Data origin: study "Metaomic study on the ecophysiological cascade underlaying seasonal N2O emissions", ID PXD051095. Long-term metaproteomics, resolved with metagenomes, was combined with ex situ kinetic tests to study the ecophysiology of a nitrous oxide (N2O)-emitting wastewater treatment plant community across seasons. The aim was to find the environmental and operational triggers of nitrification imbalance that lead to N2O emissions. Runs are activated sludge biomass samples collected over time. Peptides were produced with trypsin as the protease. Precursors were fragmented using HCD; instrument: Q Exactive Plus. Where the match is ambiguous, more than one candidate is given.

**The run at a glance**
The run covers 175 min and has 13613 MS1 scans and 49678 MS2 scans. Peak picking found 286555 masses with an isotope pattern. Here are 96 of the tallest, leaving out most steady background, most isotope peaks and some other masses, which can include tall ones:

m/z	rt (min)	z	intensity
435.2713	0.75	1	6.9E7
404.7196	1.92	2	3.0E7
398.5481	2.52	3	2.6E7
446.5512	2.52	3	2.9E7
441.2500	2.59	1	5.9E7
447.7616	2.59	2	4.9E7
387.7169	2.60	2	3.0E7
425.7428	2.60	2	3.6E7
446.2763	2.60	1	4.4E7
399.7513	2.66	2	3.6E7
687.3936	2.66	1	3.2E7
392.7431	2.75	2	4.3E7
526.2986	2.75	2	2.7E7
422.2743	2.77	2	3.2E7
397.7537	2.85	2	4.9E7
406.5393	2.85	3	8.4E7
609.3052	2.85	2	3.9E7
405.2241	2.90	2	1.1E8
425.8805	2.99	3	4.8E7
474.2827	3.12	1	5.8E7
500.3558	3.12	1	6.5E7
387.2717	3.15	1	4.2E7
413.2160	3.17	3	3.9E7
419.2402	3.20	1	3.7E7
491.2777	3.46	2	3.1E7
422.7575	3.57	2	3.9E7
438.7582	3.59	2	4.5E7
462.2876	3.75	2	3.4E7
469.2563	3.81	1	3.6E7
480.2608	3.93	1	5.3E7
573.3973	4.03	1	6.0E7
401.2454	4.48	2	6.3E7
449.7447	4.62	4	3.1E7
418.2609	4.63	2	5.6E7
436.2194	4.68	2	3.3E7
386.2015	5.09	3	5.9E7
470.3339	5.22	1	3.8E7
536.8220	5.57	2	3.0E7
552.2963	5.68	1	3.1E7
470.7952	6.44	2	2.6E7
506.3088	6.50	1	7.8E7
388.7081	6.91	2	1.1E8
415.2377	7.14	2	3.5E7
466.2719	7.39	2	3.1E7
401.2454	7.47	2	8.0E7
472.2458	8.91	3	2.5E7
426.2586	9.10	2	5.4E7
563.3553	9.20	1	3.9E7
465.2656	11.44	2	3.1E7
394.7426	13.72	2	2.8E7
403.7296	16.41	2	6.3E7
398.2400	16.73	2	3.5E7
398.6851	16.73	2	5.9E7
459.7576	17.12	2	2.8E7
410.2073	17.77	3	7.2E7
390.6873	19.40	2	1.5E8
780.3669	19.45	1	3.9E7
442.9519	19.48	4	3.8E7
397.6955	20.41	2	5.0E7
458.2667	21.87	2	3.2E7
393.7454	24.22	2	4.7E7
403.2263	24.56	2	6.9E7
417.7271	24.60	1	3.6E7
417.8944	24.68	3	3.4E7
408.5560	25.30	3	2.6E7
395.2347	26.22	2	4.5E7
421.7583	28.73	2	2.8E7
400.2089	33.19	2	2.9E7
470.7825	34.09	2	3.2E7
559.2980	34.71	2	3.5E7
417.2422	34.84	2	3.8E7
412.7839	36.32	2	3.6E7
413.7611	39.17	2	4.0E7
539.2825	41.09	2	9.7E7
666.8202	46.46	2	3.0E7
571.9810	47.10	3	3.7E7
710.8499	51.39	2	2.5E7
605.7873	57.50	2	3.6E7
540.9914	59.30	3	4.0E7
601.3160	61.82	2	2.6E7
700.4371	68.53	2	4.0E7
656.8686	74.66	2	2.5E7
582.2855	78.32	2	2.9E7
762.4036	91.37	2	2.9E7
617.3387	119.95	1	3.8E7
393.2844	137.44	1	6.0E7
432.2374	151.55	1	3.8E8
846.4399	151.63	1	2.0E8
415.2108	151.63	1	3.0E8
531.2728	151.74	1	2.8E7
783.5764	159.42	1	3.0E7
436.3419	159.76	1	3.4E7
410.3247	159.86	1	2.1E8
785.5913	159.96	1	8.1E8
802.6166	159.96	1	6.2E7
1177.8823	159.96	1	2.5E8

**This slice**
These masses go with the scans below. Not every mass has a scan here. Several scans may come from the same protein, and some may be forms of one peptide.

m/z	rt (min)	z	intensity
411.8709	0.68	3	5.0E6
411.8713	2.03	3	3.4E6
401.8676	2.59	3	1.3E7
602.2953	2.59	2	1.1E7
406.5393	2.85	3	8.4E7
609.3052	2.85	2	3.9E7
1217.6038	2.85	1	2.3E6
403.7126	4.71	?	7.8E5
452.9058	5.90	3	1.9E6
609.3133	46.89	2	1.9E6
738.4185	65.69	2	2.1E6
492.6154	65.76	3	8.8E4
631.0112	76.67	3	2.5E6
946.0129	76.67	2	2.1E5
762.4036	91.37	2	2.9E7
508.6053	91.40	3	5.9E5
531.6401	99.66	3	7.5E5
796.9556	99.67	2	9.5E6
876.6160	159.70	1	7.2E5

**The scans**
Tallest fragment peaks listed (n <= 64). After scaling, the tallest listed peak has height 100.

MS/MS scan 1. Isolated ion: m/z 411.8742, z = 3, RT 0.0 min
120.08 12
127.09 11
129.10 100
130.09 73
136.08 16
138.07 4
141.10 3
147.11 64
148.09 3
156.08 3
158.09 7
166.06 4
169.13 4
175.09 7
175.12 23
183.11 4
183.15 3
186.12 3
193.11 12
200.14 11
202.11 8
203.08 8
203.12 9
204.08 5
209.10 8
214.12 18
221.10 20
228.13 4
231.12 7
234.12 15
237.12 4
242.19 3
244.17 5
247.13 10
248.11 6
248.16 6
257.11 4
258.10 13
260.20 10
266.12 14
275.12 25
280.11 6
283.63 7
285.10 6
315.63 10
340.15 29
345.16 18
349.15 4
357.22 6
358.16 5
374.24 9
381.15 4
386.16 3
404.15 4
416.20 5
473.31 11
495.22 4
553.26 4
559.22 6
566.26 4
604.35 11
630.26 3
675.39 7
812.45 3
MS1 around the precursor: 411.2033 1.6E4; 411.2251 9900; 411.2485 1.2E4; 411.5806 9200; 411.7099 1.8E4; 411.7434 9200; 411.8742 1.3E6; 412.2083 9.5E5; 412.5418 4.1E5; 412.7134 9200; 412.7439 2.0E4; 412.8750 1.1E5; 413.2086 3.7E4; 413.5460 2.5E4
Likeliest peptide: HHM[+15.9949]HAMLNVK
How sure: 90%
Marked peaks: y(1) (147.11); y(4) (473.31); y(5) (604.35); y(6) (675.39); y(7) (812.45); b(2) (275.12); b(2)²⁺ (138.07); b(4) (559.22); b(4)²⁺ (280.11); b(5) (630.26); b(5)²⁺ (315.63); b(6)²⁺ (381.15); y(1)-H2O (129.10); y(1)-NH3 (130.09); b(3)-CH4SO (358.16); b(3)-H2O (404.15); b(4)-CH4SO (495.22); b(5)-CH4SO (566.26); a(2) (247.13)

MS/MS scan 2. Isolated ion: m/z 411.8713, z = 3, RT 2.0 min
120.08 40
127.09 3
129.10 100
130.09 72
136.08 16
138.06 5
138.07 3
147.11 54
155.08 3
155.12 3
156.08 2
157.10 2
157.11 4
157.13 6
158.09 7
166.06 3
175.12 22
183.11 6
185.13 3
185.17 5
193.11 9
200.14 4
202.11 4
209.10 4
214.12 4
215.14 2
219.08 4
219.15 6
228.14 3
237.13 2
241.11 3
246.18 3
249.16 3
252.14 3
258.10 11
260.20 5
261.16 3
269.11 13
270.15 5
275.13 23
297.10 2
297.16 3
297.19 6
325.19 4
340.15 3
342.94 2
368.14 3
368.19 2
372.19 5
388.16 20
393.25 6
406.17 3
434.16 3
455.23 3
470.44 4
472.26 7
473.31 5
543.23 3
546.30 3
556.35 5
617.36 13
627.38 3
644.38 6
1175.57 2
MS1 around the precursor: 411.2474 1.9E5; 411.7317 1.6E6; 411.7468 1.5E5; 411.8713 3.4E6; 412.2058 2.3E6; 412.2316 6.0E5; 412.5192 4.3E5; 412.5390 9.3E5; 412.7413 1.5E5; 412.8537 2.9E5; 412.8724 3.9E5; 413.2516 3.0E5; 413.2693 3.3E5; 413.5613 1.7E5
Same precursor as scan 1, but 2 min later. A modification may sit on another residue here, which would move the fragments between the two sites. Recurring here: that scan's b(2), b(2)²⁺, y(1) and y(4).
Likeliest peptide: HHMHAM[+15.9949]LNVK
How sure: 99%
Marked peaks: y(1) (147.11); y(2) (246.18); y(4) (473.31); b(2) (275.13); b(2)²⁺ (138.07); b(3) (406.17); b(4) (543.23); y(1)-H2O (129.10); y(1)-NH3 (130.09); y(5)-CH4SO (556.35); y(6)-CH4SO (627.38); b(3)-H2O (388.16); internal MHA (340.15)

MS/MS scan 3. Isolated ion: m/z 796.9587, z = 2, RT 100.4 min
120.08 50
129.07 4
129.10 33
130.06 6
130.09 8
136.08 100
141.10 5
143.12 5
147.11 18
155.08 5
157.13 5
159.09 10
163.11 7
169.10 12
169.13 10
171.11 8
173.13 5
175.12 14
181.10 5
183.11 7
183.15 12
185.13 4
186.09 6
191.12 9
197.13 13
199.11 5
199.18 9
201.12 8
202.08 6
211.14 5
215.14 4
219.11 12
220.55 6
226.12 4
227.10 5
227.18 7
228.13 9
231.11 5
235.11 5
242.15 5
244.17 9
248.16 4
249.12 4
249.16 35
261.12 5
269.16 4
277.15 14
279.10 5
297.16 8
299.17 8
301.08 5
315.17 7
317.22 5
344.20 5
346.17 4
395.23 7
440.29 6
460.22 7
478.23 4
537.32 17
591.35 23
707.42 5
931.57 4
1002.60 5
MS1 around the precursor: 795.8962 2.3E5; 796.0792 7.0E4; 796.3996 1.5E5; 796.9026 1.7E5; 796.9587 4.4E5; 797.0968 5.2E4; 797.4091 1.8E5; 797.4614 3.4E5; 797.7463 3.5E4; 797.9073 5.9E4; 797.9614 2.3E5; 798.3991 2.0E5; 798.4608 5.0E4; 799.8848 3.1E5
Likeliest peptide: YINSIAGAVIPVFTK
How sure: 99%
Marked peaks: y(1) (147.11); y(2) (248.16); y(3) (395.23); y(5) (591.35); y(9) (931.57); y(10) (1002.60); b(2) (277.15); b(4) (478.23); y(1)-H2O (129.10); y(1)-NH3 (130.09); b(4)-H2O (460.22); a(2) (249.16); internal AG (129.07); internal AV-CO (143.12); internal IA-CO (157.13); internal PV-CO (169.13); internal AV (171.11); internal SI-CO (173.13); internal SI-H2O (183.11); internal IP-CO (183.15); internal IA (185.13); internal PV (197.13); internal SI (201.12); internal NS (202.08); internal IP (211.14); internal IN (228.13); internal FT-H2O (231.11); internal IAG (242.15); internal FT (249.12); internal INS-H2O (297.16); internal AGAV (299.17); internal INS (315.17); internal PVF (344.20); imm(F) (120.08); imm(Y) (136.08)

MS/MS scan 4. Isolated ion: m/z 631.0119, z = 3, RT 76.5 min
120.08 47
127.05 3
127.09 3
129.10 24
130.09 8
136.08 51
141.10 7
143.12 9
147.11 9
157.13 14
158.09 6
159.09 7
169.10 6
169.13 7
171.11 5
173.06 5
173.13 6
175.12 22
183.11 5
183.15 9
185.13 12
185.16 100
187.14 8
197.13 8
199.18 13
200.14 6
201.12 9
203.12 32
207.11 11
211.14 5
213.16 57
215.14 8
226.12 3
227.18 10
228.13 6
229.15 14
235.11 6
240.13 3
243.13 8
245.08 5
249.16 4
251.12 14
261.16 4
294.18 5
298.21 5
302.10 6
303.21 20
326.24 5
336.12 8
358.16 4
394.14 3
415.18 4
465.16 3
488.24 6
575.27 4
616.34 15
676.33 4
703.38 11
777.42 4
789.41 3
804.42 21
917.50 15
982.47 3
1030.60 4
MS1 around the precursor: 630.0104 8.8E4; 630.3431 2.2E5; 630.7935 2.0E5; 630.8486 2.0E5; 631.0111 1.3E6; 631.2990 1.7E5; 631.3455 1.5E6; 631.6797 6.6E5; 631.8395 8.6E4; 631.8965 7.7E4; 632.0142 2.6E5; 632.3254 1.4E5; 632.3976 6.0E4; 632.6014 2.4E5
Likeliest peptide: VLLAYGDELLTSPTDRK
How sure: 99%
Marked peaks: y(1) (147.11); y(2) (303.21); y(5) (616.34); y(6) (703.38); y(7) (804.42); y(8) (917.50); y(9) (1030.60); b(2) (213.16); b(3) (326.24); y(1)-H2O (129.10); y(1)-NH3 (130.09); a(2) (185.16); internal LA-CO (157.13); internal GD (173.06); internal LA (185.13); internal LT-CO (187.14); internal LT-H2O (197.13); internal LL-CO (199.18); internal AY-CO (207.11); internal LT (215.14); internal LL (227.18); internal AY (235.11); internal EL (243.13); internal DE (245.08); internal LLA (298.21); internal GDE (302.10); internal YGD (336.12); internal DEL (358.16); internal GDEL (415.18); internal YGDE (465.16); imm(Y) (136.08)

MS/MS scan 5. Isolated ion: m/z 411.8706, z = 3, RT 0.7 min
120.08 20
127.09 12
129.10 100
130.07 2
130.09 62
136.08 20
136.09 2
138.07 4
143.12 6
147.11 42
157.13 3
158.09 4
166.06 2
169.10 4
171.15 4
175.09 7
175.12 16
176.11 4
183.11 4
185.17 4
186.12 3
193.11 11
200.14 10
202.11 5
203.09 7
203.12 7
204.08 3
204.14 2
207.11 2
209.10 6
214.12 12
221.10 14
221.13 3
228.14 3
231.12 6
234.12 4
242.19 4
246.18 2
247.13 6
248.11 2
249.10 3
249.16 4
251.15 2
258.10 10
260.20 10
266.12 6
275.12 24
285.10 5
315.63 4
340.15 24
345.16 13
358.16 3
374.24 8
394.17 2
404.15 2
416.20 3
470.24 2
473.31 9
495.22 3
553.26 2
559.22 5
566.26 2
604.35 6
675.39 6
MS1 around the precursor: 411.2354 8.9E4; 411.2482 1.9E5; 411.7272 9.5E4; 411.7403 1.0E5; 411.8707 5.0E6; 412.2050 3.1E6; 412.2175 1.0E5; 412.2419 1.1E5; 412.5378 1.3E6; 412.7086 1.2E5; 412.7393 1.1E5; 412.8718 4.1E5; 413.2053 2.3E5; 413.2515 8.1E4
Same precursor as scan 2. A modification may sit on another residue here, which would move the fragments between the two sites. Shared peaks include scan 2's b(2), b(2)²⁺, y(1), y(2) and y(4).
Likeliest peptide: HHM[+15.9949]HAMLNVK
How sure: 98%
Marked peaks: y(1) (147.11); y(2) (246.18); y(4) (473.31); y(5) (604.35); y(6) (675.39); b(2) (275.12); b(2)²⁺ (138.07); b(4) (559.22); b(5)²⁺ (315.63); y(1)-H2O (129.10); y(1)-NH3 (130.09); b(3)-CH4SO (358.16); b(3)-H2O (404.15); b(4)-CH4SO (495.22); a(2) (247.13); a(3) (394.17)

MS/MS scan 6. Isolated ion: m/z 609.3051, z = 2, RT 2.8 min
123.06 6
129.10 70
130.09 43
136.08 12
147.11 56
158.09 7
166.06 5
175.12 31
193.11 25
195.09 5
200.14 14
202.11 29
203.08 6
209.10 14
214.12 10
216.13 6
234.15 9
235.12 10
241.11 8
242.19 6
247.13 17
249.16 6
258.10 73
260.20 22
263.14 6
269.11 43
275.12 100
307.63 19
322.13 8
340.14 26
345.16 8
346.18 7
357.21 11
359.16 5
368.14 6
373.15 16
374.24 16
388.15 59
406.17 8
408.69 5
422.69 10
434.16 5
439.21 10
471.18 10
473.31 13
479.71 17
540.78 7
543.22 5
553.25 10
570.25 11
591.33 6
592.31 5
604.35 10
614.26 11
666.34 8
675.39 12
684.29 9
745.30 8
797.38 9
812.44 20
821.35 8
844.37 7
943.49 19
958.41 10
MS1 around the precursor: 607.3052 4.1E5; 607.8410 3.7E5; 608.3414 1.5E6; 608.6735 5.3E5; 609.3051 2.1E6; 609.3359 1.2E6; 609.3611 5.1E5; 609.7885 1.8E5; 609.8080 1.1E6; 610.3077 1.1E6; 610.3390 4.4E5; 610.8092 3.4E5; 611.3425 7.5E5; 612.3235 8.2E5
Compared with scan 5, this peptide measures about 15.99 Da lighter. Shared peaks include that scan's b(2), y(1), y(4), y(5) and y(6). Moved by the same mass, divided by the ion's charge: scan 5's b(4) to 543.22, b(5)²⁺ to 307.63.
Likeliest peptide: HHMHAMLNVK
How sure: 99%
Marked peaks: y(1) (147.11); y(4) (473.31); y(5) (604.35); y(6) (675.39); y(7) (812.44); y(8) (943.49); y(9)²⁺ (540.78); b(2) (275.12); b(3) (406.17); b(4) (543.22); b(5) (614.26); b(5)²⁺ (307.63); b(6) (745.30); b(6)²⁺ (373.15); y(1)-H2O (129.10); y(1)-NH3 (130.09); b(3)-H2O (388.15); a(2) (247.13); internal MHA (340.14); internal MHAM (471.18)

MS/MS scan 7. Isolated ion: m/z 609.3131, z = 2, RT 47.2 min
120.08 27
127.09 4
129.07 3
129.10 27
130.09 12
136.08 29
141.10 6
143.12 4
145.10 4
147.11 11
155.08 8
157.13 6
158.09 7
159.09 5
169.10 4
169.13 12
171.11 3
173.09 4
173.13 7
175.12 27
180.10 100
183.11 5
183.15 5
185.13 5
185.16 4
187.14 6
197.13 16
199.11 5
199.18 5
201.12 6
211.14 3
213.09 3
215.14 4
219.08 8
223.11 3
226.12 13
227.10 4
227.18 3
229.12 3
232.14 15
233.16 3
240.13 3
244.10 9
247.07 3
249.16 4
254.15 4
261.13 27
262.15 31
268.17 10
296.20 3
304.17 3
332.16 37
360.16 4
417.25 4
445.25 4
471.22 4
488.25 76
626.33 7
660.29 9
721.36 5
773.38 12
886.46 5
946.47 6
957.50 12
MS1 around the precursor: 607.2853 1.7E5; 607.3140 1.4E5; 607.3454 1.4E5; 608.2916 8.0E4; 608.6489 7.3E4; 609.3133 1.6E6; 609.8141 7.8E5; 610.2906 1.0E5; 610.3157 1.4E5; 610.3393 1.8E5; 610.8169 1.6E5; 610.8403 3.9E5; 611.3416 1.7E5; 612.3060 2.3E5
Likeliest peptide: LM[+15.9949]ALLGDPESR
How sure: 99%
Marked peaks: y(1) (175.12); y(2) (262.15); y(4) (488.25); y(6) (660.29); y(7) (773.38); y(8) (886.46); y(9) (957.50); b(2) (261.13); b(3) (332.16); b(4) (445.25); y(1)-NH3 (158.09); y(4)-NH3 (471.22); b(2)-CH4SO (197.13); b(3)-CH4SO (268.17); a(3) (304.17); a(4) (417.25)

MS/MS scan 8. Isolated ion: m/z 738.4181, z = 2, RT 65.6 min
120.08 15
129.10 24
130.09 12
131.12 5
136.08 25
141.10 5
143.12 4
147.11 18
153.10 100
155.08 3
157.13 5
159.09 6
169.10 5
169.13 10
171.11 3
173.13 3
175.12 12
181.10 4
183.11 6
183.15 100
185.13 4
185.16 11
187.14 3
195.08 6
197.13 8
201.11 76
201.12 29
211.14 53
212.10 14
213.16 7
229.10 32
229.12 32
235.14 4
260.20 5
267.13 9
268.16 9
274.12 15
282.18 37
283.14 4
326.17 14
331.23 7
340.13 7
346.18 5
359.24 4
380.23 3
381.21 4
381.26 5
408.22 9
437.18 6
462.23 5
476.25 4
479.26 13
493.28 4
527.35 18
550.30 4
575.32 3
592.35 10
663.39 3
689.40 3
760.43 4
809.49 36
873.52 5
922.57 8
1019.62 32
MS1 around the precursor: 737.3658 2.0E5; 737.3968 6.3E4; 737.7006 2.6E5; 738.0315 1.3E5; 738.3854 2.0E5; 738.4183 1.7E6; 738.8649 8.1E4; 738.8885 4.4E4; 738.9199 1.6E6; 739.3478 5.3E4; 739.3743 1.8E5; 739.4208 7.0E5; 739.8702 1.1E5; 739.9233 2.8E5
Likeliest peptide: VEPMPIAPNPVAIK
How sure: 99%
Marked peaks: y(1) (147.11); y(2) (260.20); y(3) (331.23); y(5) (527.35); y(8) (809.49); y(9) (922.57); y(10) (1019.62); b(2) (229.12); b(3) (326.17); y(1)-H2O (129.10); y(1)-NH3 (130.09); a(2) (201.12); internal PVA (268.16); internal PIA (282.18); internal APN (283.14); internal PNPV (408.22); internal PNPVA (479.26); internal PIAPN (493.28); internal PNPVAI (592.35)

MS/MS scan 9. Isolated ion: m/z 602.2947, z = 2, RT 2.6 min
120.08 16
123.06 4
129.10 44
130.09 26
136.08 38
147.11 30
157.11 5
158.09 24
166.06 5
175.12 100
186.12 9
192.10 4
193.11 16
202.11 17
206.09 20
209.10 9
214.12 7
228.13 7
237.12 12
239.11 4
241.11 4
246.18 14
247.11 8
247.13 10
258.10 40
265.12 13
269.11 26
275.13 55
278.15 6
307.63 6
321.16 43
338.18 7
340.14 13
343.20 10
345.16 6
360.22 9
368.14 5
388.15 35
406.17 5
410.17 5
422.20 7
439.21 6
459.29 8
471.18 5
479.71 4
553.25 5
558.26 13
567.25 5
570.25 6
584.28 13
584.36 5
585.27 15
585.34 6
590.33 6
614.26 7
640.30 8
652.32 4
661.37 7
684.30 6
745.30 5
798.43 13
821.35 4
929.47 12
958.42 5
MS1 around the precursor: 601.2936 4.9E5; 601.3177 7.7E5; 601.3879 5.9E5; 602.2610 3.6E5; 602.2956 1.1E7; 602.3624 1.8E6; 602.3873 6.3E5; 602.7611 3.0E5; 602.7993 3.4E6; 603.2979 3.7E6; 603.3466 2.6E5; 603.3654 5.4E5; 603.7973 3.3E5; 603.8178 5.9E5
Likeliest peptide: HHMHAMVNVK
How sure: 90%
Marked peaks: y(1) (147.11); y(2) (246.18); y(3) (360.22); y(4) (459.29); y(5) (590.33); y(6) (661.37); y(7) (798.43); y(8) (929.47); b(2) (275.13); b(3) (406.17); b(5) (614.26); b(5)²⁺ (307.63); b(6) (745.30); b(8) (958.42); b(8)²⁺ (479.71); y(1)-H2O (129.10); y(1)-NH3 (130.09); y(3)-NH3 (343.20); b(3)-H2O (388.15); a(2) (247.13); internal MHA (340.14); internal MVN (345.16); internal HAMV (439.21); internal MHAM (471.18)

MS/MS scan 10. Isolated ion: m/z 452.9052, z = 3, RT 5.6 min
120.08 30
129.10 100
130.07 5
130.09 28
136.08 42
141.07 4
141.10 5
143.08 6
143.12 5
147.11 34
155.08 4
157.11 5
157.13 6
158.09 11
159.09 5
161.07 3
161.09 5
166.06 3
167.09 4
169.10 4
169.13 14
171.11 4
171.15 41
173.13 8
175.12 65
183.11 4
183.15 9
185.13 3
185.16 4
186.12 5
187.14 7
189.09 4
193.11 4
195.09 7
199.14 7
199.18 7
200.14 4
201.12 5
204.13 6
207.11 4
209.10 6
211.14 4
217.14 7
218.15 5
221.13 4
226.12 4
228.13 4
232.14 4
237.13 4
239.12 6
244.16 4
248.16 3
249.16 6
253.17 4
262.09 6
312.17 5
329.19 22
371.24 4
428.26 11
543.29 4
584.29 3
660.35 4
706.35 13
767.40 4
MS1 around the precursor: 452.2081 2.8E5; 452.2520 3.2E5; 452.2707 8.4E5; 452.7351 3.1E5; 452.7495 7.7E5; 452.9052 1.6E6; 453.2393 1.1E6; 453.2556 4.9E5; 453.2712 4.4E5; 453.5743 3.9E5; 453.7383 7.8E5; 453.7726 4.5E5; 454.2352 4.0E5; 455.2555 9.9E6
Likeliest peptide: KVTHANYDVPGR
How sure: 99%
Marked peaks: y(1) (175.12); y(2) (232.14); y(3) (329.19); y(4) (428.26); y(5) (543.29); y(6) (706.35); y(1)-H2O (157.11); y(1)-NH3 (158.09); y(3)-NH3 (312.17); b(2)-NH3 (211.14); imm(Y) (136.08)

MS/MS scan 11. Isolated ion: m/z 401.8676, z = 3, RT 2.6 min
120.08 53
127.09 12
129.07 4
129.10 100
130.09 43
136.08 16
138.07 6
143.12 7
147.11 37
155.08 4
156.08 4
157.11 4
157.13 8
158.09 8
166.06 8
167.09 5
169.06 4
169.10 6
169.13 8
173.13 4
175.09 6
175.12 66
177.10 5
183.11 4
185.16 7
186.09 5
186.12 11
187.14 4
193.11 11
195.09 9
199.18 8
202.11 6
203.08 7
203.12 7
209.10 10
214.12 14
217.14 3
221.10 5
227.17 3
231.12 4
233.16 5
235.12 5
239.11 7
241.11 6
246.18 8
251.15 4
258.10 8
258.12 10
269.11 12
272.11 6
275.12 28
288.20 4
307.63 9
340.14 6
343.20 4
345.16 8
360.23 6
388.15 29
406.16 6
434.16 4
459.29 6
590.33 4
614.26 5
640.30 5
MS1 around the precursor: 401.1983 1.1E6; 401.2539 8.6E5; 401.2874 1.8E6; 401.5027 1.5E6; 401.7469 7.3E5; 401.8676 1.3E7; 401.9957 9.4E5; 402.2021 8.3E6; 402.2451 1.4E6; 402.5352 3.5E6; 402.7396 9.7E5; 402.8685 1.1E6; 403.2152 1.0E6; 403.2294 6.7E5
Same neutral mass as scan 9, in a different charge state and at about the same time. Recurring here: that scan's b(3), b(5), b(5)²⁺, y(1), y(2), y(3), y(4) and y(5).
Likeliest peptide: HHMHAMVNVK
How sure: 99%
Marked peaks: y(1) (147.11); y(2) (246.18); y(3) (360.23); y(4) (459.29); y(5) (590.33); b(2) (275.12); b(2)²⁺ (138.07); b(3) (406.16); b(4)²⁺ (272.11); b(5) (614.26); b(5)²⁺ (307.63); y(1)-H2O (129.10); y(1)-NH3 (130.09); y(3)-NH3 (343.20); b(3)-H2O (388.15); internal MHA (340.14); internal MVN (345.16)

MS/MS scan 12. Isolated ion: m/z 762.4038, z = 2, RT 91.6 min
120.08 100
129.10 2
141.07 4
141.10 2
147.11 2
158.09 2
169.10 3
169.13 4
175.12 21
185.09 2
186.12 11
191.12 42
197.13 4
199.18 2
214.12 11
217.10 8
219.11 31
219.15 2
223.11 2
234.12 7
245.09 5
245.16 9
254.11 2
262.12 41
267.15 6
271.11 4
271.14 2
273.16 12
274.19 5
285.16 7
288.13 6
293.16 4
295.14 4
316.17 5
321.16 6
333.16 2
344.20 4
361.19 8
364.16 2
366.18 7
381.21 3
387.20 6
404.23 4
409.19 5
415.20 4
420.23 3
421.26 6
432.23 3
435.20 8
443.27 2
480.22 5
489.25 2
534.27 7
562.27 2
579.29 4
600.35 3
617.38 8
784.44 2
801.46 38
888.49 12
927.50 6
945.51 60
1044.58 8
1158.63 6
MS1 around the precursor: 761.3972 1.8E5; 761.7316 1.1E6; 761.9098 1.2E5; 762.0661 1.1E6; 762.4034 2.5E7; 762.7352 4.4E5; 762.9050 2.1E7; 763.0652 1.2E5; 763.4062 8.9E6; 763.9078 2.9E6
Likeliest peptide: AFFNVGSPSPVFVR
How sure: 99%
Marked peaks: y(1) (175.12); y(2) (274.19); y(3) (421.26); y(5) (617.38); y(7) (801.46); y(8) (888.49); y(9) (945.51); y(10) (1044.58); y(11) (1158.63); b(2) (219.11); b(3) (366.18); b(4) (480.22); b(5) (579.29); y(1)-NH3 (158.09); y(3)-NH3 (404.23); y(5)-NH3 (600.35); y(7)-NH3 (784.44); y(9)-H2O (927.50); b(5)-NH3 (562.27); a(2) (191.12); internal PV-CO (169.13); internal SP (185.09); internal NV-CO (186.12); internal PV (197.13); internal NV (214.12); internal FN-CO (234.12); internal FN (262.12); internal FF-CO (267.15); internal NVG (271.14); internal FF (295.14); internal PVF (344.20); internal FNV (361.19); internal PSPV (381.21); internal FFN (409.19); internal PVFV (443.27); imm(F) (120.08)

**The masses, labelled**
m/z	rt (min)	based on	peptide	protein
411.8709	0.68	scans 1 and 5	HHM[+15.9949]HAMLNVK	a variant or close relative of Ammonia monooxygenase subunit B (A0A1H5UXP0)
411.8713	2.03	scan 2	HHMHAM[+15.9949]LNVK	a variant or close relative of Ammonia monooxygenase subunit B (A0A1H5UXP0)
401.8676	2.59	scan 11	HHMHAMVNVK	Ammonia monooxygenase subunit B (A0A1H5UXP0)
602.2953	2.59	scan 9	HHMHAMVNVK	Ammonia monooxygenase subunit B (A0A1H5UXP0)
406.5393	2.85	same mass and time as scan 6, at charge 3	HHMHAMLNVK	a variant or close relative of Ammonia monooxygenase subunit B (A0A1H5UXP0)
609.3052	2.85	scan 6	HHMHAMLNVK	a variant or close relative of Ammonia monooxygenase subunit B (A0A1H5UXP0)
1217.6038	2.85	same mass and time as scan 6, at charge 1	HHMHAMLNVK	a variant or close relative of Ammonia monooxygenase subunit B (A0A1H5UXP0)
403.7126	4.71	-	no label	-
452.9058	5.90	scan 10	KVTHANYDVPGR	Ammonia monooxygenase subunit B (A0A1H5UXP0)
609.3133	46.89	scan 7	LM[+15.9949]ALLGDPESR	Ammonia monooxygenase subunit B (A0A1H5UXP0)
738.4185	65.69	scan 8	VEPMPIAPNPVAIK	Ammonia monooxygenase subunit B (A0A1H5UXP0)
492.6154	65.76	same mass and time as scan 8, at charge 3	VEPMPIAPNPVAIK	Ammonia monooxygenase subunit B (A0A1H5UXP0)
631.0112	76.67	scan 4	VLLAYGDELLTSPTDRK	Ammonia monooxygenase subunit B (A0A1H5UXP0)
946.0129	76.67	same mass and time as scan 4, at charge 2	VLLAYGDELLTSPTDRK	Ammonia monooxygenase subunit B (A0A1H5UXP0)
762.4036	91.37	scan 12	AFFNVGSPSPVFVR	Ammonia monooxygenase subunit B (A0A1H5UXP0)
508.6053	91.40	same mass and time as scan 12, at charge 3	AFFNVGSPSPVFVR	Ammonia monooxygenase subunit B (A0A1H5UXP0)
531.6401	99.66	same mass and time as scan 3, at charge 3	YINSIAGAVIPVFTK	Ammonia monooxygenase subunit B (A0A1H5UXP0)
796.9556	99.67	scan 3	YINSIAGAVIPVFTK	Ammonia monooxygenase subunit B (A0A1H5UXP0)
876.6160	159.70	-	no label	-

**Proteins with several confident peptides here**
- Scans 1, 2, 3, 4, 5, 6, 7, 8, 9, 10, 11 and 12: 8 peptides of Ammonia monooxygenase subunit B (SAMN05216334_10989, A0A1H5UXP0, Nitrosomonas ureae) or of its close relatives.